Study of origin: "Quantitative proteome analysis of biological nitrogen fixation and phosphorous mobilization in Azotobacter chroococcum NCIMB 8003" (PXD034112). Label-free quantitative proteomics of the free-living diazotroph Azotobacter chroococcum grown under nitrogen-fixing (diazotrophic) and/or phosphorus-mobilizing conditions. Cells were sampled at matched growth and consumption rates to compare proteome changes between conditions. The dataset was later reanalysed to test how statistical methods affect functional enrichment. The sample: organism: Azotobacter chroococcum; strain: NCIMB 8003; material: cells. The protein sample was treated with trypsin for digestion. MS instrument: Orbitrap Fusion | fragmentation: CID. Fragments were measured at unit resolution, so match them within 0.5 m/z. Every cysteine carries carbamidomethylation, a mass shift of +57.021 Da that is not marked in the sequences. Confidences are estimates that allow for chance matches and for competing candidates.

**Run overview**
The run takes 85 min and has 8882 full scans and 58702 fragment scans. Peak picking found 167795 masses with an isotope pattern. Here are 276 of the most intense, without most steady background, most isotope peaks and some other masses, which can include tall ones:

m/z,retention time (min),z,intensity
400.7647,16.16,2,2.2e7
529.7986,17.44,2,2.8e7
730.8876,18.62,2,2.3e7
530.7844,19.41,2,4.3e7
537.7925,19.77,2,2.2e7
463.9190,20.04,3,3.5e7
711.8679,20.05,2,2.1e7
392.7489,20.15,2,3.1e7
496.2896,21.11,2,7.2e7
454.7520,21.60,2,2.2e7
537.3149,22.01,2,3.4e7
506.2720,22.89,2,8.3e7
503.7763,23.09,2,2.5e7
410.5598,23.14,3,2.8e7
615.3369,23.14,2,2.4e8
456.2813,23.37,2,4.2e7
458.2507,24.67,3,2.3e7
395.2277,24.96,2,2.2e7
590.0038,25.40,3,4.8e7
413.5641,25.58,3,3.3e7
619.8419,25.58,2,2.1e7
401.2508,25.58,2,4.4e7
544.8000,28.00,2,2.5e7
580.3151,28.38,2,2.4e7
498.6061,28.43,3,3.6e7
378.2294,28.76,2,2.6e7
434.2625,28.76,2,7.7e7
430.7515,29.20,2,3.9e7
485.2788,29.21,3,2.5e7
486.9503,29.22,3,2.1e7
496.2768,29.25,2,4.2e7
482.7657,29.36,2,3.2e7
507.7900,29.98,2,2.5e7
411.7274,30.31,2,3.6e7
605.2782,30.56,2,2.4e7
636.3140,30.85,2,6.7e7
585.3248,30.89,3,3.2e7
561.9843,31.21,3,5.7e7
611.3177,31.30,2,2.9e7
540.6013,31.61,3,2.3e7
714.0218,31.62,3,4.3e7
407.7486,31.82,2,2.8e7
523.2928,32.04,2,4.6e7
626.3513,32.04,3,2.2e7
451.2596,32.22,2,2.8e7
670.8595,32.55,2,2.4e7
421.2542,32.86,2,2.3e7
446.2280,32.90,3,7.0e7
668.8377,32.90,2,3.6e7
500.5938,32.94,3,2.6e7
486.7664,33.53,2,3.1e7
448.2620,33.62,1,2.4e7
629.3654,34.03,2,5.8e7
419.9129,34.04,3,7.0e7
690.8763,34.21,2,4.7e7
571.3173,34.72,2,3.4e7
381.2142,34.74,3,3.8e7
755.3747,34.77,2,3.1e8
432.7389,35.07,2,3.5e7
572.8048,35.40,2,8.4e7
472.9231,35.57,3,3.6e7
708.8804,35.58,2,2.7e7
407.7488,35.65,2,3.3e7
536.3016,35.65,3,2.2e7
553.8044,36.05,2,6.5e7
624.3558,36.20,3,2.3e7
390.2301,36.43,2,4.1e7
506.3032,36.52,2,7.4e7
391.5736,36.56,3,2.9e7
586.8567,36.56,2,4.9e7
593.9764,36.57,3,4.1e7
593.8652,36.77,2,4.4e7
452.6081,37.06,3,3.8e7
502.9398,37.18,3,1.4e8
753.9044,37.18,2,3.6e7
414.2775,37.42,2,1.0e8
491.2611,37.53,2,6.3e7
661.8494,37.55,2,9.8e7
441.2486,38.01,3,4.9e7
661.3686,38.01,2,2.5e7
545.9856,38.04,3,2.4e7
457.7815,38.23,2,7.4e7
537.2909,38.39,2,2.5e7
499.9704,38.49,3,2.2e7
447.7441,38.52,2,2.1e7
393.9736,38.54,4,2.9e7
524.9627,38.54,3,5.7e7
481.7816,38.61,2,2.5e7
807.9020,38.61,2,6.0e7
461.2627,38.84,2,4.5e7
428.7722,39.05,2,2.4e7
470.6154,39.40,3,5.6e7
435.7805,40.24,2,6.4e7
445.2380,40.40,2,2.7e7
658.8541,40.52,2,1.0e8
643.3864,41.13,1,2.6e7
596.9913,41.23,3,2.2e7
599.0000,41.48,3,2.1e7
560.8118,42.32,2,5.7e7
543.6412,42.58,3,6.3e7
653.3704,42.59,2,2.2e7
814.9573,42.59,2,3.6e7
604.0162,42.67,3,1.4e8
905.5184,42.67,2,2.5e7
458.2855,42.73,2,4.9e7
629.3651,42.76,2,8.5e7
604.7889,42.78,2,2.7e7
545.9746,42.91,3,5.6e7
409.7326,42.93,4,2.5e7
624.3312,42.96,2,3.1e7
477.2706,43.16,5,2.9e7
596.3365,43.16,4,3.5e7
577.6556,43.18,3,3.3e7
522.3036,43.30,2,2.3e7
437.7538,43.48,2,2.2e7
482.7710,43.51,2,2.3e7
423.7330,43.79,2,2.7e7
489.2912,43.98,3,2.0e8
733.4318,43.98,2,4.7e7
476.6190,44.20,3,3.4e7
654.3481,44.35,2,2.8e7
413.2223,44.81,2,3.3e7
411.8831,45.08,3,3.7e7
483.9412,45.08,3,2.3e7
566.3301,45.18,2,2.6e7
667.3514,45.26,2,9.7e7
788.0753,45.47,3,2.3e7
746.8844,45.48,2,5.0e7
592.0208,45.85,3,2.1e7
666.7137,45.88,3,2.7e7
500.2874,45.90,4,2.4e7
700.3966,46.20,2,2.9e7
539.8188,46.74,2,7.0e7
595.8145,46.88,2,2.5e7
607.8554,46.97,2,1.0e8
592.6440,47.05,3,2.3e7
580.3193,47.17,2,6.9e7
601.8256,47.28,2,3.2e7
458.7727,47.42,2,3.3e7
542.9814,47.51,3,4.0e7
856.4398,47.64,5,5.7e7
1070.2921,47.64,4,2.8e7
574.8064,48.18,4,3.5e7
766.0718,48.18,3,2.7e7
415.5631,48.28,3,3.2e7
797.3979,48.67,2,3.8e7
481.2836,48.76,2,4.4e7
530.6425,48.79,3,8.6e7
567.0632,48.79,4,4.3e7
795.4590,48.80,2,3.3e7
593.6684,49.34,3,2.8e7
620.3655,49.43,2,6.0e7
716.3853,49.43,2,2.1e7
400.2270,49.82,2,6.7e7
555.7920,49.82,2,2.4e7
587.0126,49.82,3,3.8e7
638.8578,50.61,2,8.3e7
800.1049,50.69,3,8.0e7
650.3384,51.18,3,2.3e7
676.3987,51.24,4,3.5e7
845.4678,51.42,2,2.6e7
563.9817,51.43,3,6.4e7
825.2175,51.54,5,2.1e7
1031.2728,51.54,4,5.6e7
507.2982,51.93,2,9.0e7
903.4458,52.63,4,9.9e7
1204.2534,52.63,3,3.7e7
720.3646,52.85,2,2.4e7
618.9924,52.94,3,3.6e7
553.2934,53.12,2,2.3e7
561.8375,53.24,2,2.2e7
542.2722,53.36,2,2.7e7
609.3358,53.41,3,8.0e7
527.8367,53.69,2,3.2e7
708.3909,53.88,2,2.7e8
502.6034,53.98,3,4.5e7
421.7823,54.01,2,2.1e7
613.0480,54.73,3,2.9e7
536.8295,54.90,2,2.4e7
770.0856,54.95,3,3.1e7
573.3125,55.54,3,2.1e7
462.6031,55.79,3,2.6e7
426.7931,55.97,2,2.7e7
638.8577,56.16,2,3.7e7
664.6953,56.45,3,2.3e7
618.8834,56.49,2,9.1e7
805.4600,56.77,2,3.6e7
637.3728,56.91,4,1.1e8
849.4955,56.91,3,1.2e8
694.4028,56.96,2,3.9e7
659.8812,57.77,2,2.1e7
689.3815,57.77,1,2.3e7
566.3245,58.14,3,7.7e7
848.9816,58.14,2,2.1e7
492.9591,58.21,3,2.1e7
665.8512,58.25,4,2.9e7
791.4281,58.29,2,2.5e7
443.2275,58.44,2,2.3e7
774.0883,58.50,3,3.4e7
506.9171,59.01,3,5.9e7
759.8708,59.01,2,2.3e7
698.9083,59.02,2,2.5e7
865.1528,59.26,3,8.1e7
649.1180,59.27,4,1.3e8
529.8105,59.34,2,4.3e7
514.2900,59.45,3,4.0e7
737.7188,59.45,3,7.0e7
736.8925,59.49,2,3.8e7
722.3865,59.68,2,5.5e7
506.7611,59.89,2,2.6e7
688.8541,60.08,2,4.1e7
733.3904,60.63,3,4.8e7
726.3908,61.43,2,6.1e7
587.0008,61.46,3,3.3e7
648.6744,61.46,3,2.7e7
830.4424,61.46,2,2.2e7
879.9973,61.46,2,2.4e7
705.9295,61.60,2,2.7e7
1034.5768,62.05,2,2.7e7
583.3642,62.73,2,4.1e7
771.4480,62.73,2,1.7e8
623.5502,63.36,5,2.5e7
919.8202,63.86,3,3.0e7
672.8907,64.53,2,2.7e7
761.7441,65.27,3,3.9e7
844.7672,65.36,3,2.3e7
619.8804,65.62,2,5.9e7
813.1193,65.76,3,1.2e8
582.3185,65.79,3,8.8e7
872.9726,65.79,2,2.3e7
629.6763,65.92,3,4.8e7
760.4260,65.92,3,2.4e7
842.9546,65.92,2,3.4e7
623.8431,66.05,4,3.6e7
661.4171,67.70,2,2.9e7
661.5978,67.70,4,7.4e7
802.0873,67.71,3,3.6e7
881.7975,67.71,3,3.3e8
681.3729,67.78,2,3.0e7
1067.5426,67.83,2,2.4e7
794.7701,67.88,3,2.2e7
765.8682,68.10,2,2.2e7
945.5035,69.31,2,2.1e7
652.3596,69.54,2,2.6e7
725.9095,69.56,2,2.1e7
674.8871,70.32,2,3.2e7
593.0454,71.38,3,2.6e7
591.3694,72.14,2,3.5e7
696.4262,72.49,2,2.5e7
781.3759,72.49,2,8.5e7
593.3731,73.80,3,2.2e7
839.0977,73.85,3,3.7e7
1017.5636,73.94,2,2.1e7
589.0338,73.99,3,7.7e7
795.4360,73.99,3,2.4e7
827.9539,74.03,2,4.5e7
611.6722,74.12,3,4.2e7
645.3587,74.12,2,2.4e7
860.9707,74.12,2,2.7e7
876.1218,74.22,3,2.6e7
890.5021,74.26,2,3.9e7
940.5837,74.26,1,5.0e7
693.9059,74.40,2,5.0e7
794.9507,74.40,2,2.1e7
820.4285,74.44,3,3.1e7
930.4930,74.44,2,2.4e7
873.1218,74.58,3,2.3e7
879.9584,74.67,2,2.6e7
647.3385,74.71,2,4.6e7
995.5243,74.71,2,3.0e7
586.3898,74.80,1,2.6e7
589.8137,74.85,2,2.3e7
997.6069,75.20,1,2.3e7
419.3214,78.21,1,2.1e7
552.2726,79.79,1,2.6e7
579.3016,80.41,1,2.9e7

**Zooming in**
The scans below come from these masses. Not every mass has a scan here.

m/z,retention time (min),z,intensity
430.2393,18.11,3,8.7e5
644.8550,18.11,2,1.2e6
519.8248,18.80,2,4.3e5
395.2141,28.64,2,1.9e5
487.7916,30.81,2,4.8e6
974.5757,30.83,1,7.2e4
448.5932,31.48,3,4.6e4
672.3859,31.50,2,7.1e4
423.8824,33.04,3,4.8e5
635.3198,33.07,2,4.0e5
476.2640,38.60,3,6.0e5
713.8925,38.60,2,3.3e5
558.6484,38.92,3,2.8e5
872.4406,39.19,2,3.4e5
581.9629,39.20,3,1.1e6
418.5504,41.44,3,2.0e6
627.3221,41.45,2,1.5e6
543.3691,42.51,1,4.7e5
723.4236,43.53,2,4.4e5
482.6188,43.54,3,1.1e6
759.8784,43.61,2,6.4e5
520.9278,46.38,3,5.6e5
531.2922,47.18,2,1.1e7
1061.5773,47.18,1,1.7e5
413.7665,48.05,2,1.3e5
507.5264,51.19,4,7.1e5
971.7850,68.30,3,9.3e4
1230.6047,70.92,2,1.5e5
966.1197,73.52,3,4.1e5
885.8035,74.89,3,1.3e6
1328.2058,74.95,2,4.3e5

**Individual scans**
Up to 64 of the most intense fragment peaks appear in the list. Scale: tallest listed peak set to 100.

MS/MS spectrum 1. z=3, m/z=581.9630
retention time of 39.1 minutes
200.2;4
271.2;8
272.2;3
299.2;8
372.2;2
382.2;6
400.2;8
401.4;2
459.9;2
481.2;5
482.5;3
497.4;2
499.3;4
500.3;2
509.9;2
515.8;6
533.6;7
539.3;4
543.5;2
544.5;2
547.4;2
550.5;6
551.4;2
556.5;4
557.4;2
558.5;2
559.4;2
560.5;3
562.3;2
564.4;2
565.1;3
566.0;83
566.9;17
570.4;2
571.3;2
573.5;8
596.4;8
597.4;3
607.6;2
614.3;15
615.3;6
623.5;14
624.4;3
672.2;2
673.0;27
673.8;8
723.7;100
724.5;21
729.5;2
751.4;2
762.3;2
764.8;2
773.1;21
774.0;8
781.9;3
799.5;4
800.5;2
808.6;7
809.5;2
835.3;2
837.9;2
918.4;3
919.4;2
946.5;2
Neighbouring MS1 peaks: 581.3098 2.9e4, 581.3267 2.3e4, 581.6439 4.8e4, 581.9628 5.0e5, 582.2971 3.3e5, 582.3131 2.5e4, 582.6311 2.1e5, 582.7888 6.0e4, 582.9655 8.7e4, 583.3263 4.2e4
Call: AGAVTVDPREDSEEIR
Chance of being right: 90%
Ion assignments:
y(12)^2: 723.7
y(9)^2: 566.0
y(11)^2: 673.0
y(13)^2: 773.1
b(7): 614.3
y(10)^2: 623.5
y(2)-NH3 or a(4): 271.2
b(4): 299.2
b(7)-H2O: 596.4
y(14)^2: 808.6
b(5)-H2O: 382.2
b(6)-H2O: 481.2
b(3): 200.2
b(11)^2: 556.5
b(6): 499.3
b(7)-H2O 13C: 597.4

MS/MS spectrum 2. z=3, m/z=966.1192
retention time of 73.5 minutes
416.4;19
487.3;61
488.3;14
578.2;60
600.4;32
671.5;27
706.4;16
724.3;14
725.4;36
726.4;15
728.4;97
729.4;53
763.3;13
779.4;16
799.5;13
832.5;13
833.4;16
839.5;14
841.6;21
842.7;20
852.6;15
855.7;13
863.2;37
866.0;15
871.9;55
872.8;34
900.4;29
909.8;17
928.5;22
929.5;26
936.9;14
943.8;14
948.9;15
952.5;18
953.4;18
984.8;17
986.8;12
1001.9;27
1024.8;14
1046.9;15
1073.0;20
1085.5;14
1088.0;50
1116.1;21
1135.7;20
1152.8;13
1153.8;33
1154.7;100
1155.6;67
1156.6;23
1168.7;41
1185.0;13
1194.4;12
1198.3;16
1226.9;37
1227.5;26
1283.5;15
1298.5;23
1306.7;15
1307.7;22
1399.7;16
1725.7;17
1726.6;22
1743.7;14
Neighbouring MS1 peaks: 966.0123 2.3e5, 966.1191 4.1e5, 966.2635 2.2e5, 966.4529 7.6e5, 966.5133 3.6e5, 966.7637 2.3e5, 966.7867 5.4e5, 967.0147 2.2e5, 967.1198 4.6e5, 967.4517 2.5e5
Call: QKVWCFMGDGECDEPESLGAIALAGR
Chance of being right: 90%
Ion assignments:
y(12): 1154.7
y(8): 728.4
y(12) 13C: 1155.6
y(5): 487.3
b(14)^2: 871.9
y(8) 13C: 729.4
y(6): 600.4
y(7): 671.5
y(10): 928.5
y(9): 841.6
y(4): 416.4
b(16)^2: 984.8
y(20)^2: 1024.8
y(5) 13C: 488.3

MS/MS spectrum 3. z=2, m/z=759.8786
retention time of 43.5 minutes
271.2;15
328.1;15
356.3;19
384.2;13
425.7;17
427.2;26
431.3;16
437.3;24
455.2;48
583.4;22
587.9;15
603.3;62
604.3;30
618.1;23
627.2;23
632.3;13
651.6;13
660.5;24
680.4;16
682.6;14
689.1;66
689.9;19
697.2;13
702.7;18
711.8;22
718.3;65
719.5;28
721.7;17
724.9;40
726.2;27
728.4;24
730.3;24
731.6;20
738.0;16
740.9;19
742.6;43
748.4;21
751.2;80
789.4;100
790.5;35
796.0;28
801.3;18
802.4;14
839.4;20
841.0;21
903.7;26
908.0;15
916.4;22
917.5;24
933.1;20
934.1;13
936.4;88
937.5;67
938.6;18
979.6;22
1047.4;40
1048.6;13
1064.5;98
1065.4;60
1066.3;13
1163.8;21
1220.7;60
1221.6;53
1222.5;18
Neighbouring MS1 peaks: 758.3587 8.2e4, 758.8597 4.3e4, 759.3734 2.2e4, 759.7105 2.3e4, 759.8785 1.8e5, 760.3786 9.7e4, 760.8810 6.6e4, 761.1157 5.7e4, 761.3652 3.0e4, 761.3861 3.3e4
Call: AAGVGVQFADGDNAAR
Chance of being right: 99%
Ion assignments:
y(8): 789.4
y(10): 1064.5
y(9): 936.4
prec-H2O^2: 751.2
y(9) 13C: 937.5
y(14)^2: 689.1
y(7): 718.3
y(6): 603.3
y(12): 1220.7
y(10) 13C: 1065.4
y(12) 13C: 1221.6
b(6): 455.2
y(8) 13C: 790.5
y(6) 13C: 604.3
a(6): 427.2
y(13)^2: 660.5
b(6)-H2O: 437.3
b(8): 730.3
b(10): 916.4
b(7): 583.4
b(5): 356.3
y(4): 431.3
a(4): 271.2

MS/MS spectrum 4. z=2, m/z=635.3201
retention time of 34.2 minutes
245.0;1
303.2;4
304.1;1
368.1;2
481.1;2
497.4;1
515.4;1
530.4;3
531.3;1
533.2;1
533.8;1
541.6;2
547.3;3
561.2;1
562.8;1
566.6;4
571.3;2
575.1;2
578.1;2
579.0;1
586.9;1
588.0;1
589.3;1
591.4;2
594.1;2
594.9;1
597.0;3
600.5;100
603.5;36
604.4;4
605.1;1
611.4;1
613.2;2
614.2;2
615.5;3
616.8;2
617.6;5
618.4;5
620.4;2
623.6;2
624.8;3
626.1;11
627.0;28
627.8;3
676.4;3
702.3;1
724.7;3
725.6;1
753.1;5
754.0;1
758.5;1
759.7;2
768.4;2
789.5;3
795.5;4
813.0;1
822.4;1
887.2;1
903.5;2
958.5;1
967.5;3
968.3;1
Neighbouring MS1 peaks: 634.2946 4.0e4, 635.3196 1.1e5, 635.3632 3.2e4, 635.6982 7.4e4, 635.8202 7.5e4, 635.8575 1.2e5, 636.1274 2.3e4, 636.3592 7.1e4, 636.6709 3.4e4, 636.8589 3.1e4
Call: GM(ox)YLLEEDKR
Chance of being right: 99%
Ion assignments:
prec-NH3^2: 627.0
prec-H2O^2: 626.1
y(2): 303.2
y(6): 789.5
y(4): 547.3
y(5): 676.4
y(4)-NH3: 530.4
b(8): 967.5
y(4)-NH3 13C: 531.3
b(8) 13C: 968.3

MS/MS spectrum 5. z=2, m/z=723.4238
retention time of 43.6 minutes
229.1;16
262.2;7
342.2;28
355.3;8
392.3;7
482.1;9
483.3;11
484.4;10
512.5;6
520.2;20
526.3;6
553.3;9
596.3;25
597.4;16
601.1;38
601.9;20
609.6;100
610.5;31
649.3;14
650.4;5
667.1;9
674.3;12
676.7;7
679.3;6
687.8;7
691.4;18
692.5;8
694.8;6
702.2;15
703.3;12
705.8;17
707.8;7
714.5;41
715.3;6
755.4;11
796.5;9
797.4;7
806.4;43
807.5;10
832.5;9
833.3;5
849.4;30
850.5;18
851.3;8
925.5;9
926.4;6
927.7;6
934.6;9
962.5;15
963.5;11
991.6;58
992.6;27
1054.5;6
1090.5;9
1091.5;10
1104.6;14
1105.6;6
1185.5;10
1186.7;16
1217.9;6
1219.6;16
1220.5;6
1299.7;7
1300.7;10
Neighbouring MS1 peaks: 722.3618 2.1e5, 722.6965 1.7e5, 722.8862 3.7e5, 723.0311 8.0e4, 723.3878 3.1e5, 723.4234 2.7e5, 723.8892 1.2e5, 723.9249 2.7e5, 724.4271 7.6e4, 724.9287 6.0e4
Call: VELLGKDGSSTVLK
Chance of being right: 99%
Ion assignments:
y(12)^2: 609.6
y(10): 991.6
y(8): 806.4
prec-H2O^2: 714.5
b(3): 342.2
y(10) 13C: 992.6
y(7): 691.4
b(2): 229.1
b(12): 1186.7
y(11): 1104.6
b(7): 755.4
y(8) 13C: 807.5
y(11)^2: 553.3
y(9): 934.6
y(7) 13C: 692.5
b(13): 1299.7
b(5): 512.5
y(11) 13C: 1105.6

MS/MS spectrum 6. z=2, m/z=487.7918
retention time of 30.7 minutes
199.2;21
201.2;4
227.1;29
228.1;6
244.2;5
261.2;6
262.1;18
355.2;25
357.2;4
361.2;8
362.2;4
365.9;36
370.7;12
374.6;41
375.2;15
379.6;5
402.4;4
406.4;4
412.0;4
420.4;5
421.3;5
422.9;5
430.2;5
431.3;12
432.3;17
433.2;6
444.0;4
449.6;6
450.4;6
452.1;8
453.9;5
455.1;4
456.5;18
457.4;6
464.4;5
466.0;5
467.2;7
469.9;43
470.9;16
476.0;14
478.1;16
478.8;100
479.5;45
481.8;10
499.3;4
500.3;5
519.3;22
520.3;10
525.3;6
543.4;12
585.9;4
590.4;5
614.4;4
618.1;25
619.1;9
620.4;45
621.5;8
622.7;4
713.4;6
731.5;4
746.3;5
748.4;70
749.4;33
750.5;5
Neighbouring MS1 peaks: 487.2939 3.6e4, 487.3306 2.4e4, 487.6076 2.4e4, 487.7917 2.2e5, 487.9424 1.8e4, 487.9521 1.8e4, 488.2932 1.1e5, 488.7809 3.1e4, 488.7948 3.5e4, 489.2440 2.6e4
Call: LLQTSAVSR
Chance of being right: 99%
Ion assignments:
prec-H2O^2: 478.8
y(7): 748.4
y(6): 620.4
y(7)^2: 374.6
y(7) 13C: 749.4
b(2): 227.1
b(3): 355.2
y(5): 519.3
a(2): 199.2
y(2): 262.1
b(4): 456.5
y(4): 432.3
y(8)^2: 431.3
b(5): 543.4
y(5) 13C: 520.3
y(3): 361.2
y(6) 13C: 621.5
b(7): 713.4
y(4) 13C: 433.2
b(5)-H2O: 525.3
b(4) 13C: 457.4
y(2)-H2O: 244.2
b(6): 614.4

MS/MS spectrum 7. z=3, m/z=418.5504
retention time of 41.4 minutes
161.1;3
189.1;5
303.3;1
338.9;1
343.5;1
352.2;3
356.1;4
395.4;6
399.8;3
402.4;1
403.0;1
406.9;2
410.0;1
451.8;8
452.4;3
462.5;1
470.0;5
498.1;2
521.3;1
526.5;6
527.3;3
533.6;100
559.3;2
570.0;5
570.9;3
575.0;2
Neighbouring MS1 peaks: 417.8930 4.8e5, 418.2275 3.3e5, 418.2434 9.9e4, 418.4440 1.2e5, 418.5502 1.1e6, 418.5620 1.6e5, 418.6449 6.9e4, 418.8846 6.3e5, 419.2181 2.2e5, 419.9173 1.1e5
Call: GMYLLEEDKR
Chance of being right: 99%
Ion assignments:
y(8)^2: 533.6
y(7)^2: 451.8
y(6)^2: 395.4
b(2): 189.1
a(2): 161.1
b(3): 352.2

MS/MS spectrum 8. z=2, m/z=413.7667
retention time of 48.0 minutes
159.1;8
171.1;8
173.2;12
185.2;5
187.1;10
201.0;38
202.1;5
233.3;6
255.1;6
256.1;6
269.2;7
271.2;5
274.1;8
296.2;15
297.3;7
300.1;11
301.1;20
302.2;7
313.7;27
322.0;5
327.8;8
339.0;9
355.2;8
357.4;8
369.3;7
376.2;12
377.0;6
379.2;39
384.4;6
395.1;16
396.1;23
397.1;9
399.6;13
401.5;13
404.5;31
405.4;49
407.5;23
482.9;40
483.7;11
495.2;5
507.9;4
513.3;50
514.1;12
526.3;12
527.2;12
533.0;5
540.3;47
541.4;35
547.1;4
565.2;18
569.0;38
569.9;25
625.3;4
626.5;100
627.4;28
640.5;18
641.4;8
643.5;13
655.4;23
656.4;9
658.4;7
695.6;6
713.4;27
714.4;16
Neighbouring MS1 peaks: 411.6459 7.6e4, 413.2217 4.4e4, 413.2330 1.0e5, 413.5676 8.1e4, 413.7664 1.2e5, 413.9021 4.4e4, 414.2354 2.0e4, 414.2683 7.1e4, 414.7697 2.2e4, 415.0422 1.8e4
Call: ISLGRLPA
Chance of being right: 50%
Alternatives: LSLGRIPA (50%)
Ion assignments for the first candidate:
y(6): 626.5
y(5): 513.3
b(2): 201.0
prec-H2O^2: 404.5
y(6) 13C: 627.4
y(6)^2: 313.7
y(7): 713.4
b(6): 640.5
y(7) 13C: 714.4
b(3)-H2O: 296.2
b(5): 527.2
a(2): 173.2
y(3): 300.1
y(2): 187.1
b(6) 13C: 641.4
y(7)^2: 357.4
y(7)-H2O: 695.6

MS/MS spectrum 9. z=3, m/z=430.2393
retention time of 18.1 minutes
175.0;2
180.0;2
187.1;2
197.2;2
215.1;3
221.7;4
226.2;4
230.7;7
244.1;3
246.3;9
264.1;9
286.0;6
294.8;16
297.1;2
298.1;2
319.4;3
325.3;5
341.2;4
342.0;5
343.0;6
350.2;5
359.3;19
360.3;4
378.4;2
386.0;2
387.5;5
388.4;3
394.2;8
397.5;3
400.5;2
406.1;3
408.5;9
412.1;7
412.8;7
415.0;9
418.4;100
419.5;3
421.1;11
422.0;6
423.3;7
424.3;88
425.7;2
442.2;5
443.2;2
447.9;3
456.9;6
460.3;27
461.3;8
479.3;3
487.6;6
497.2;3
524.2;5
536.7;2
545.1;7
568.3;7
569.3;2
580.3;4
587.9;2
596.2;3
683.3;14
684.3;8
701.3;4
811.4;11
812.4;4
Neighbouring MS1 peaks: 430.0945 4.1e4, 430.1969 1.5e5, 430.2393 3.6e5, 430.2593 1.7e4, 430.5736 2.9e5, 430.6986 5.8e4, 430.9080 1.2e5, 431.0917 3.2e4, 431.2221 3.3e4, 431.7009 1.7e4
Call: EADKAADKTLAR
Chance of being right: 99%
Ion assignments:
prec-H2O^3: 424.3
y(4): 460.3
y(3): 359.3
y(5)^2: 294.8
b(7)-H2O: 683.3
b(8)-H2O: 811.4
y(2): 246.3
y(4) 13C: 461.3
y(3) 13C: 360.3
b(8)-H2O 13C: 812.4
b(7): 701.3

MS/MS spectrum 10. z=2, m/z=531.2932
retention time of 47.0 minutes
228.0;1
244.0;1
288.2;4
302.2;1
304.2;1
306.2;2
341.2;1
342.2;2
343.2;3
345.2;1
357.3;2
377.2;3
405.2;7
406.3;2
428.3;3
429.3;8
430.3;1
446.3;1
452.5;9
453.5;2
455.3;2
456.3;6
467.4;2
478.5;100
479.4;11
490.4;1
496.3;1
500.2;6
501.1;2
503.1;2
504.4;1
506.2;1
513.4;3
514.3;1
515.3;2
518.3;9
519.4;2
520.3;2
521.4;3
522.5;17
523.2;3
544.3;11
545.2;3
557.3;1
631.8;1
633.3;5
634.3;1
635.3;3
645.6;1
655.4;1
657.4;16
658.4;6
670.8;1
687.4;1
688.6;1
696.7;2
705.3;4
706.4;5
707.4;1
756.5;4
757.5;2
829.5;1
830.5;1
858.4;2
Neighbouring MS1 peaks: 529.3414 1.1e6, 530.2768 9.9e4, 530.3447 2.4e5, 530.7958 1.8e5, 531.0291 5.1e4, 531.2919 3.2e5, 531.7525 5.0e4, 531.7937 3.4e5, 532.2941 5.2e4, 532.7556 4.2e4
Call: GTFVLDPQGK
Chance of being right: 98%
Ion assignments:
prec-H2O^2: 522.5
y(6): 657.4
y(5): 544.3
b(5): 518.3
y(8)^2: 452.5
y(4): 429.3
b(4): 405.2
b(5)-H2O: 500.2
y(6) 13C: 658.4
b(6): 633.3
y(7): 756.5
b(3)-H2O: 288.2
y(5) 13C: 545.2
a(4): 377.2
b(5)-H2O 13C: 501.1
y(7) 13C: 757.5
b(5) 13C: 519.4
b(4) 13C: 406.3
y(4) 13C: 430.3
b(6) 13C: 634.3

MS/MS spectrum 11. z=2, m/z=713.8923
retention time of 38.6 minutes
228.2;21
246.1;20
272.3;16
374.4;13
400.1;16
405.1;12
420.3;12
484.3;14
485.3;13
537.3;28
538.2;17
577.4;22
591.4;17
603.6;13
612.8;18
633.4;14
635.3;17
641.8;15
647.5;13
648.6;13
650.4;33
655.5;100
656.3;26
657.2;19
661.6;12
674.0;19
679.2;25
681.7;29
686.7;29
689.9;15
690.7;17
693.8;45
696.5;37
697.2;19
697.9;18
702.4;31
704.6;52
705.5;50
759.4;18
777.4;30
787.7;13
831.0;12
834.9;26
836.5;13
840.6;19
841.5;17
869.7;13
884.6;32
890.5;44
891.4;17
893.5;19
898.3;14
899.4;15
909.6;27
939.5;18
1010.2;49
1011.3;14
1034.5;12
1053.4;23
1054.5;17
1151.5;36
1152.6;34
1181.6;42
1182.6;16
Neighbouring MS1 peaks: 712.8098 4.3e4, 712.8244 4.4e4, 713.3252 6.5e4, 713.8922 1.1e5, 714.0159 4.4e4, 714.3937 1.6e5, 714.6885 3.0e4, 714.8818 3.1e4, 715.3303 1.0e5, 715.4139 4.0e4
Call: FKEEGSVIYKQV
Chance of being right: 99%
Ion assignments:
b(11)^2: 655.5
prec-H2O^2: 704.6
b(8): 890.5
b(10): 1181.6
y(10): 1151.5
y(5): 650.4
b(7): 777.4
y(4): 537.3
b(9): 1053.4
y(2)-H2O: 228.2
y(2): 246.1
y(8): 893.5
b(7)-H2O: 759.4
b(9) 13C: 1054.5
b(8) 13C: 891.4
b(5) or b(10)^2: 591.4
b(10) 13C: 1182.6
y(3): 374.4
y(7): 836.5

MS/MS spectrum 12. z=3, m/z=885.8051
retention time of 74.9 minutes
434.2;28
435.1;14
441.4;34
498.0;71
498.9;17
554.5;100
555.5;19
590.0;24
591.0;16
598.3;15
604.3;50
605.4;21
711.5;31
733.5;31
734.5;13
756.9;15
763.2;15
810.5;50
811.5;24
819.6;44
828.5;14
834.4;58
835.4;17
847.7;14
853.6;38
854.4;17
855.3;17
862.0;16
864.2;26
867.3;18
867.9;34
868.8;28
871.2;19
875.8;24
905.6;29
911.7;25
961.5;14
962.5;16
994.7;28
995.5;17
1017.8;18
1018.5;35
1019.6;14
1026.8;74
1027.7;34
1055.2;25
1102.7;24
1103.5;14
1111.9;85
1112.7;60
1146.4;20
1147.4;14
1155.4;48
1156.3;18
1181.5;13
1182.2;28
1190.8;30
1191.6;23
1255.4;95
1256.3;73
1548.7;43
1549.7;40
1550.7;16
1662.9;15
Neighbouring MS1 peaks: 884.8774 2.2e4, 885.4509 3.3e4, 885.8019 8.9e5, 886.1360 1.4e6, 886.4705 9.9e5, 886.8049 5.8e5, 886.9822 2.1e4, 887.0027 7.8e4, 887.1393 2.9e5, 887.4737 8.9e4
Call: RQQNALVALIAQDSELATEGLSAEQ
Chance of being right: 99%
Ion assignments:
b(10)^2: 554.5
b(24)^2: 1255.4
b(21)^2: 1111.9
b(19)^2: 1026.8
b(9)^2: 498.0
y(8): 834.4
b(7): 810.5
y(6): 604.3
b(22)^2: 1155.4
b(15)^2: 819.6
y(15): 1548.7
y(15) 13C: 1549.7
y(10): 1018.5
b(8)^2: 441.4
y(7): 733.5
b(13)^2 or b(6): 711.5
b(23)^2: 1190.8
y(4): 434.2
b(9): 994.7
b(20)^2: 1055.2
b(17)^2: 911.7
b(21)-H2O^2: 1102.7
b(11)^2: 590.0
b(7) 13C: 811.5
y(6) 13C: 605.4
b(9) 13C: 995.5
y(8) 13C: 835.4
b(18)^2: 962.5
b(5): 598.3
y(10) 13C: 1019.6
y(7) 13C: 734.5

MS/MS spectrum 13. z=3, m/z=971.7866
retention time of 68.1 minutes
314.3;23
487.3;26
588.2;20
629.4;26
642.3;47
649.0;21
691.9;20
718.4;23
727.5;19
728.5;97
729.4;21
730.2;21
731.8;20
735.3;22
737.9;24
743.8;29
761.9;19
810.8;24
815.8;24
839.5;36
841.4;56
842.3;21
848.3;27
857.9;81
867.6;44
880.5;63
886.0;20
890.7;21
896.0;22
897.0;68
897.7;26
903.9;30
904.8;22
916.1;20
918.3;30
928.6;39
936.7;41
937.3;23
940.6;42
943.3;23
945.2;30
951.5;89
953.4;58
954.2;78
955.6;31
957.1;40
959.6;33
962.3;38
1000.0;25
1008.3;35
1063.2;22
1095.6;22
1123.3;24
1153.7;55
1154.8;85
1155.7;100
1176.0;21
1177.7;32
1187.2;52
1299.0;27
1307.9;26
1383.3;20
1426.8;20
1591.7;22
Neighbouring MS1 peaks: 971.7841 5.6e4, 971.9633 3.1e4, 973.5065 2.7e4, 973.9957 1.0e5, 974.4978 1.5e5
Call: QKVWCFM(ox)GDGECDEPESLGAIALAGR at M+1
Chance of being right: 55%
Ion assignments:
y(8): 728.5
y(12): 1154.8
y(9): 841.4
y(13)^2: 642.3
y(10) or b(15)^2: 928.6
y(5): 487.3
b(13)^2: 815.8
y(9) 13C: 842.3
y(8) 13C: 729.4

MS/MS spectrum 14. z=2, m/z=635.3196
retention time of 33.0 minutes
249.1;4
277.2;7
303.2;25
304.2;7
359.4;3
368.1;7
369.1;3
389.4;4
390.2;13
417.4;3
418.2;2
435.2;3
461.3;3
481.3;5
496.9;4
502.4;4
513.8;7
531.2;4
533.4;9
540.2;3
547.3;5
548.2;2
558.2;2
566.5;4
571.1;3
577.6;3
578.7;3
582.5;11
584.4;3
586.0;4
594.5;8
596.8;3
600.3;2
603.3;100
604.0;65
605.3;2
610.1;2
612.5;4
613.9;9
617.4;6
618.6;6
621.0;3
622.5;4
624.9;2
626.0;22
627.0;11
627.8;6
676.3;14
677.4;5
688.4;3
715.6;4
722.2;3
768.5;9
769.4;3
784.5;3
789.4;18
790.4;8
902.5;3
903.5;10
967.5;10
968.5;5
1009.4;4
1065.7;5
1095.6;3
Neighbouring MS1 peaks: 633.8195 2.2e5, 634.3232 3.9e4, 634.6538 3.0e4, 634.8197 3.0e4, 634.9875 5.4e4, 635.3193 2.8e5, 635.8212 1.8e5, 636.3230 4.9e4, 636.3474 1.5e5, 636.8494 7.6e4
Same precursor as scan 4. Recurring here: scan 4's b(8), y(2), y(4), y(5) and y(6).
Call: GM(ox)YLLEEDKR
Chance of being right: 99%
Ion assignments:
y(2): 303.2
y(6): 789.4
y(5): 676.3
b(8): 967.5
y(8)^2: 533.4
y(6) 13C: 790.4
b(3): 368.1
y(8): 1065.7
b(4): 481.3
b(8) 13C: 968.5
y(4): 547.3
y(5) 13C: 677.4
y(7): 902.5
b(9): 1095.6
y(4) 13C: 548.2
y(3): 418.2

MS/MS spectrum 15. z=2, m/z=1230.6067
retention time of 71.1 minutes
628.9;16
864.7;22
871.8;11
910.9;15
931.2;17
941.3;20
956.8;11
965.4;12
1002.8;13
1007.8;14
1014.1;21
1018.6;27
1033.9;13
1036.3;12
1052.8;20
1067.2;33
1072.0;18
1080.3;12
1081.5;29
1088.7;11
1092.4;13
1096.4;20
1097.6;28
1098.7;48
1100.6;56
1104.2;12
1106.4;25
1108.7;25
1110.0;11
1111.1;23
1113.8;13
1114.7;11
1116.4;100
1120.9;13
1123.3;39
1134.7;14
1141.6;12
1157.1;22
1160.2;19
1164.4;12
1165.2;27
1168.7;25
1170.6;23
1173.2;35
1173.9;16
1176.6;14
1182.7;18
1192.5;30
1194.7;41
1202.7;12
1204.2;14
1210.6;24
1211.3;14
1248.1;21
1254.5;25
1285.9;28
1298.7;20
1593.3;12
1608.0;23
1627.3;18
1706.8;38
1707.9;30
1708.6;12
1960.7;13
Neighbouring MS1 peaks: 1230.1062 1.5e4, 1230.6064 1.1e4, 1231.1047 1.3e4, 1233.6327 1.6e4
Call: unassigned

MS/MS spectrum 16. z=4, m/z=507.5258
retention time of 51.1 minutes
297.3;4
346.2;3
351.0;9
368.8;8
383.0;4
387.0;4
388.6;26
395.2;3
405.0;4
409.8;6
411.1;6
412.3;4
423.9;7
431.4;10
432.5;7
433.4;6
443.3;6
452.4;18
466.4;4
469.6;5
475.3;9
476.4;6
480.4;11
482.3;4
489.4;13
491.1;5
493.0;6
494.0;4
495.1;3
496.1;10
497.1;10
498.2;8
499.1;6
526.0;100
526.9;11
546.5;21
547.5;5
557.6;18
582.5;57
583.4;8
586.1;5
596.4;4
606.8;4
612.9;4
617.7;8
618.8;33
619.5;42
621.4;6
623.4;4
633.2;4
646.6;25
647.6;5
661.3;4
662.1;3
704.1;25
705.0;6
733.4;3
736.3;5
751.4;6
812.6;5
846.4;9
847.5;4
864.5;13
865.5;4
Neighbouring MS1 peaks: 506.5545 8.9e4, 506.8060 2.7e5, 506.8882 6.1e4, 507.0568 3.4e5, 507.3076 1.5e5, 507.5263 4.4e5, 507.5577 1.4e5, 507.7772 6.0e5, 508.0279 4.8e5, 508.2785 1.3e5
Call: ISHVAIDGALFQDEVEKR
Chance of being right: 99%
Ion assignments:
y(8)^2: 526.0
y(9)^2: 582.5
y(11)^2: 646.6
y(12)^2: 704.1
y(7)^2: 452.4
b(10)^2: 489.4
b(9): 864.5
b(10)-H2O^2 or a(5): 480.4
y(11)^3: 431.4
b(9)-H2O: 846.4
b(7)^2: 368.8
b(6): 621.4
b(7): 736.3
b(9)-H2O 13C: 847.5
b(9) 13C: 865.5

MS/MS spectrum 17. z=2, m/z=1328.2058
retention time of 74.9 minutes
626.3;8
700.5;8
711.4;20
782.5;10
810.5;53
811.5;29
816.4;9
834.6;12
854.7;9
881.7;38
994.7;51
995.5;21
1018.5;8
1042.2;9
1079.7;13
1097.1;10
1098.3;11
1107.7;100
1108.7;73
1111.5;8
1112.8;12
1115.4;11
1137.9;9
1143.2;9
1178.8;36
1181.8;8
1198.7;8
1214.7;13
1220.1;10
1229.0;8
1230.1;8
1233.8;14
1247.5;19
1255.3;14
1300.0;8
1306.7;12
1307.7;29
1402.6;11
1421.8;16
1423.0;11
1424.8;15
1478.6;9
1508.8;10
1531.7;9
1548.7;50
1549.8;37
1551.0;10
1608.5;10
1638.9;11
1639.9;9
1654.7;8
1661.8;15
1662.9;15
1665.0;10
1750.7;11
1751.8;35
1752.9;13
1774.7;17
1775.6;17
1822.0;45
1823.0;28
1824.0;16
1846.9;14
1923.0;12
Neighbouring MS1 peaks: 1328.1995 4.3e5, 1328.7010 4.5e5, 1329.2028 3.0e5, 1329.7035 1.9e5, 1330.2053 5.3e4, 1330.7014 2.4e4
Same neutral mass as scan 12, at another charge and at about the same time. The peaks in common include that scan's b(7), b(9), b(24)^2, y(10) and y(15).
Call: RQQNALVALIAQDSELATEGLSAEQ
Chance of being right: 99%
Ion assignments:
b(10): 1107.7
b(10) 13C: 1108.7
b(7): 810.5
b(9): 994.7
y(15): 1548.7
b(17): 1822.0
b(8): 881.7
y(15) 13C: 1549.8
b(11): 1178.8
b(7) 13C: 811.5
b(17) 13C: 1823.0
b(9) 13C: 995.5
b(6): 711.4
y(17): 1774.7
y(17) 13C: 1775.6
b(13): 1421.8
y(16) 13C: 1662.9
y(16): 1661.8
b(24)^2: 1255.3
a(10): 1079.7
b(18): 1923.0
b(12): 1306.7
b(13) 13C: 1423.0
b(14): 1508.8
a(7): 782.5
y(15)-NH3: 1531.7
y(8)-H2O: 816.4
y(10): 1018.5
b(23)-H2O^2: 1181.8

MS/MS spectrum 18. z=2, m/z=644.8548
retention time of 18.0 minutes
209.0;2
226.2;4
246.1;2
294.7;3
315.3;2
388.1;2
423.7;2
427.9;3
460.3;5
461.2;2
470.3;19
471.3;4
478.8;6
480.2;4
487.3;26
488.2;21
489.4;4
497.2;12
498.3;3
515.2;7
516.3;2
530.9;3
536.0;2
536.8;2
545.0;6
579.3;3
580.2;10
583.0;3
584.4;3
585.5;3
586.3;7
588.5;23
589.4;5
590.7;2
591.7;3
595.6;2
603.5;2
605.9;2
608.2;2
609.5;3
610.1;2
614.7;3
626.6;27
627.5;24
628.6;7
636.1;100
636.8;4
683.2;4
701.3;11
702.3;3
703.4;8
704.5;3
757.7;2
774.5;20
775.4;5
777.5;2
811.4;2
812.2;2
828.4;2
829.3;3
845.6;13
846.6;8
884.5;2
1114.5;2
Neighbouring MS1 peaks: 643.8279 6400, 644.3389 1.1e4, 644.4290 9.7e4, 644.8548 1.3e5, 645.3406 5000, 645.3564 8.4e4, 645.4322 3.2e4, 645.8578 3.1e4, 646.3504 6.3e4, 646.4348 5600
Same neutral mass as scan 9, at another charge and at about the same time. The peaks in common include that scan's b(7), y(2) and y(4).
Call: EADKAADKTLAR
Chance of being right: 99%
Ion assignments:
prec-H2O^2: 636.1
y(9)^2 or a(5): 487.3
y(5): 588.5
y(7): 774.5
y(8): 845.6
b(5)-H2O: 497.2
b(7): 701.3
y(11)^2: 580.2
y(6): 703.4
y(8) 13C: 846.6
b(6): 586.3
b(5): 515.2
y(7) 13C: 775.4
y(5) 13C: 589.4
y(4): 460.3
b(7)-H2O: 683.2
b(8): 829.3
y(6) 13C: 704.5
b(7) 13C: 702.3
b(11): 1114.5
b(5) 13C: 516.3
b(8)-H2O: 811.4
y(2): 246.1

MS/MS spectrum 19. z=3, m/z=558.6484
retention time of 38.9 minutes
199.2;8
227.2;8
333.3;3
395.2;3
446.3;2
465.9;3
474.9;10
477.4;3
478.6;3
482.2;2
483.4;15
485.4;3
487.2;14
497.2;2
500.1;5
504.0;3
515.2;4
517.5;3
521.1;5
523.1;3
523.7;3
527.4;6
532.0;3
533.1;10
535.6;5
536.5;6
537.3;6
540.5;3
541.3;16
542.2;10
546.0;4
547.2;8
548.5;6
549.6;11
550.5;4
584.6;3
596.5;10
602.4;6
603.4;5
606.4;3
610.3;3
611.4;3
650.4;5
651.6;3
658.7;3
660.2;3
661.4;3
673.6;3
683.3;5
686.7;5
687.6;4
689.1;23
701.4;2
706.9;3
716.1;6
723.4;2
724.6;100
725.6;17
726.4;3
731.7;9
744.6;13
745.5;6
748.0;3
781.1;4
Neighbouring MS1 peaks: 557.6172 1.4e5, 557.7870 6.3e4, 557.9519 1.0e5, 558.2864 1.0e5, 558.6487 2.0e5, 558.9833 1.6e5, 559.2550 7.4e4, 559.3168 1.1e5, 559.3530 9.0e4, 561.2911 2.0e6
Call: LLAGQQDGPAIQVHAR
Chance of being right: 99%
Ion assignments:
y(14)^2: 724.6
y(13)^2: 689.1
b(5) or y(14)^3: 483.4
y(11)^2: 596.5
y(9)^2: 474.9
b(11)^2: 533.1
b(2): 227.2
a(2): 199.2
y(5): 610.3
y(6): 723.4

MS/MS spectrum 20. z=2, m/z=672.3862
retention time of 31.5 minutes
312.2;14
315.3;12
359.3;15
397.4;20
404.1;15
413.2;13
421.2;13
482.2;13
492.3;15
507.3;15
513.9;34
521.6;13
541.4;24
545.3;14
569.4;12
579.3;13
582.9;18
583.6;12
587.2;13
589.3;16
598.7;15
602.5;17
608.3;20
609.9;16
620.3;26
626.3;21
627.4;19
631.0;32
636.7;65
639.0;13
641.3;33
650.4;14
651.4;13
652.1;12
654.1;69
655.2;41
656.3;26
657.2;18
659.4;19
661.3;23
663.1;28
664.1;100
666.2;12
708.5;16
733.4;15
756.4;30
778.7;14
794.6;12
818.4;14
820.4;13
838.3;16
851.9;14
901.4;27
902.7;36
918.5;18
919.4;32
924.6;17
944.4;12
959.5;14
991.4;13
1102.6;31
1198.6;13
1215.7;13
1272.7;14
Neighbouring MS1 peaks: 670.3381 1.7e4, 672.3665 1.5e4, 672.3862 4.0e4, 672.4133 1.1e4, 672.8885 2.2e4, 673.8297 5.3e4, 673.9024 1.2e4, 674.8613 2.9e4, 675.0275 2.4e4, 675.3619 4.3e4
Call: KLLANAIQACNK
Chance of being right: 99%
Ion assignments:
y(10): 1102.6
y(5): 620.3
y(8): 918.5
y(4): 492.3
y(6): 733.4
y(3)-NH3: 404.1
y(11): 1215.7
y(3): 421.2
y(11)-NH3: 1198.6

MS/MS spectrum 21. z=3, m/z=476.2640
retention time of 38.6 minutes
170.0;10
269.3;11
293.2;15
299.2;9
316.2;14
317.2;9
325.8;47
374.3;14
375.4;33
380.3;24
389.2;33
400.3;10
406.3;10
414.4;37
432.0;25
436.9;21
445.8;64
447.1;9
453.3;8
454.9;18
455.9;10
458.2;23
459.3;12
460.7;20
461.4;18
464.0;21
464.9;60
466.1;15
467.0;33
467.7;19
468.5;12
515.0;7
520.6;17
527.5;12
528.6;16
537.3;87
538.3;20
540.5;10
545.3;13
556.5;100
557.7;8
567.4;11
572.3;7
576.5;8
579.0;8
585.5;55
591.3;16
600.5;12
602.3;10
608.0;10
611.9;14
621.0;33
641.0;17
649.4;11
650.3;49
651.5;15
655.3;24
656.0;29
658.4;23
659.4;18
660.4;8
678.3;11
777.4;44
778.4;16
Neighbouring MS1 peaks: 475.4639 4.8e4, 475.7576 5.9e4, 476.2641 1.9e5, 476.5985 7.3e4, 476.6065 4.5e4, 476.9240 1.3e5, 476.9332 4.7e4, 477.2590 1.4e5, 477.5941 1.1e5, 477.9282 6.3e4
Same neutral mass as scan 11, in a different charge state and at about the same time. The peaks in common include that scan's b(7), b(11)^2, y(3), y(4) and y(5).
Call: FKEEGSVIYKQV
Chance of being right: 99%
Ion assignments:
y(4): 537.3
b(8)^2: 445.8
y(5): 650.3
y(5)^2: 325.8
b(7): 777.4
b(7)^2: 389.2
y(6)^2: 375.4
b(11)^2: 655.3
y(4) 13C: 538.3
b(5) or b(10)^2: 591.3
b(7) 13C: 778.4
y(5) 13C: 651.5
y(3): 374.3
b(9)^2: 527.5
b(6): 678.3
y(4)^2: 269.3
y(10)^2: 576.5

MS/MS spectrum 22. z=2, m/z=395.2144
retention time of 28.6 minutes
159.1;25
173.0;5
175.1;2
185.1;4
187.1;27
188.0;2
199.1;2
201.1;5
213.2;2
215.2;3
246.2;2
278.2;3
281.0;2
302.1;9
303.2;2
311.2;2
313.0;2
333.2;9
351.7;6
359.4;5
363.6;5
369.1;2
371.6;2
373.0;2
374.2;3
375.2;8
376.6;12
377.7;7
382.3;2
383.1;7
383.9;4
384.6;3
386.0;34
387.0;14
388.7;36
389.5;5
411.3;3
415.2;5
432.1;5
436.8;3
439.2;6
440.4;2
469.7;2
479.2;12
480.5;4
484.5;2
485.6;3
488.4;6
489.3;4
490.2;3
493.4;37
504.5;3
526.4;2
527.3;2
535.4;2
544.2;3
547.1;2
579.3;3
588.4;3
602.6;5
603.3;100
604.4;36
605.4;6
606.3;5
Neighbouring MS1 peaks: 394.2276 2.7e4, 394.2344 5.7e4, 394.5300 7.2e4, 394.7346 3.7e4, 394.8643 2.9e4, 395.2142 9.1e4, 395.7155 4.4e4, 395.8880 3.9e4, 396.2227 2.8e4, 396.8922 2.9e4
Call: SVDLEAR
Chance of being right: 85%
Ion assignments:
y(5): 603.3
y(5) 13C: 604.4
prec-H2O^2: 386.0
b(2): 187.1
a(2): 159.1
b(3): 302.1
y(3): 375.2
y(4): 488.4
b(4): 415.2
b(5): 544.2
y(1): 175.1
y(2): 246.2

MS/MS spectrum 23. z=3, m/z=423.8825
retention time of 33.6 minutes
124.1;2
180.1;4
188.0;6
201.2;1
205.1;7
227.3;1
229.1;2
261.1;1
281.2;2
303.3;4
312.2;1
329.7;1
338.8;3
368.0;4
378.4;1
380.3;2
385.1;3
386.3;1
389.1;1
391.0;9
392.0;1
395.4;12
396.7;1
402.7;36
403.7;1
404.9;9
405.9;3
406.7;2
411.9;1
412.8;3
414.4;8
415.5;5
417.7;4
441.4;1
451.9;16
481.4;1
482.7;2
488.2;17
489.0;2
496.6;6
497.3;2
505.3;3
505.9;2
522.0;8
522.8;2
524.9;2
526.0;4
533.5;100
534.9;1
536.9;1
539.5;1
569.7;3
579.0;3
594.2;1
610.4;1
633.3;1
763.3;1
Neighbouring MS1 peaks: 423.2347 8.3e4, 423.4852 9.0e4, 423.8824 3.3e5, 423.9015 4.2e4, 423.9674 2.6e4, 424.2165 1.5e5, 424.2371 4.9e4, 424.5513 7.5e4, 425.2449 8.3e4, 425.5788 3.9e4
Compared with scan 7, this peptide measures about 16.00 Da heavier. Shared peaks include scan 7's y(6)^2, y(7)^2 and y(8)^2. Shifted by that mass: scan 7's b(2) to 205.1.
Call: GM(ox)YLLEEDKR
Chance of being right: 95%
Ion assignments:
y(8)^2: 533.5
y(7)^2: 451.9
y(6)^2: 395.4
y(9)^3: 404.9
b(2): 205.1
y(2): 303.3
y(5)^2: 338.8

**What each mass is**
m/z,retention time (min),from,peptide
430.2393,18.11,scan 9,EADKAADKTLAR
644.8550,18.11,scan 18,EADKAADKTLAR
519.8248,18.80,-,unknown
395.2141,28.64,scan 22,SVDLEAR
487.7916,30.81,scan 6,LLQTSAVSR
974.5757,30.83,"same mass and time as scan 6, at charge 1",LLQTSAVSR
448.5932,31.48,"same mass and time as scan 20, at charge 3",KLLANAIQACNK
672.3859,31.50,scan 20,KLLANAIQACNK
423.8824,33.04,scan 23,GM(ox)YLLEEDKR
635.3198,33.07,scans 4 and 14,GM(ox)YLLEEDKR
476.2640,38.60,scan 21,FKEEGSVIYKQV
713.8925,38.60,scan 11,FKEEGSVIYKQV
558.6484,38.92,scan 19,LLAGQQDGPAIQVHAR
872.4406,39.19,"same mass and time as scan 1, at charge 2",AGAVTVDPREDSEEIR
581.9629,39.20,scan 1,AGAVTVDPREDSEEIR
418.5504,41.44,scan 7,GMYLLEEDKR
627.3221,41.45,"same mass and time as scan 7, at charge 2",GMYLLEEDKR
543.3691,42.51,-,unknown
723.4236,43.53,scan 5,VELLGKDGSSTVLK
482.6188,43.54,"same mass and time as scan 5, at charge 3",VELLGKDGSSTVLK
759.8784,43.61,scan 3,AAGVGVQFADGDNAAR
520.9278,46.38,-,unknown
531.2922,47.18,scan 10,GTFVLDPQGK
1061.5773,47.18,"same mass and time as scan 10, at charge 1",GTFVLDPQGK
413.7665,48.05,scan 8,ISLGRLPA (I or L uncertain)
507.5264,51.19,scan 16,ISHVAIDGALFQDEVEKR
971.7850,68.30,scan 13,QKVWCFM(ox)GDGECDEPESLGAIALAGR at M+1 (uncertain)
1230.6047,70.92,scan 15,unknown
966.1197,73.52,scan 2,QKVWCFMGDGECDEPESLGAIALAGR
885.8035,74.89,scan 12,RQQNALVALIAQDSELATEGLSAEQ
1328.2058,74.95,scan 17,RQQNALVALIAQDSELATEGLSAEQ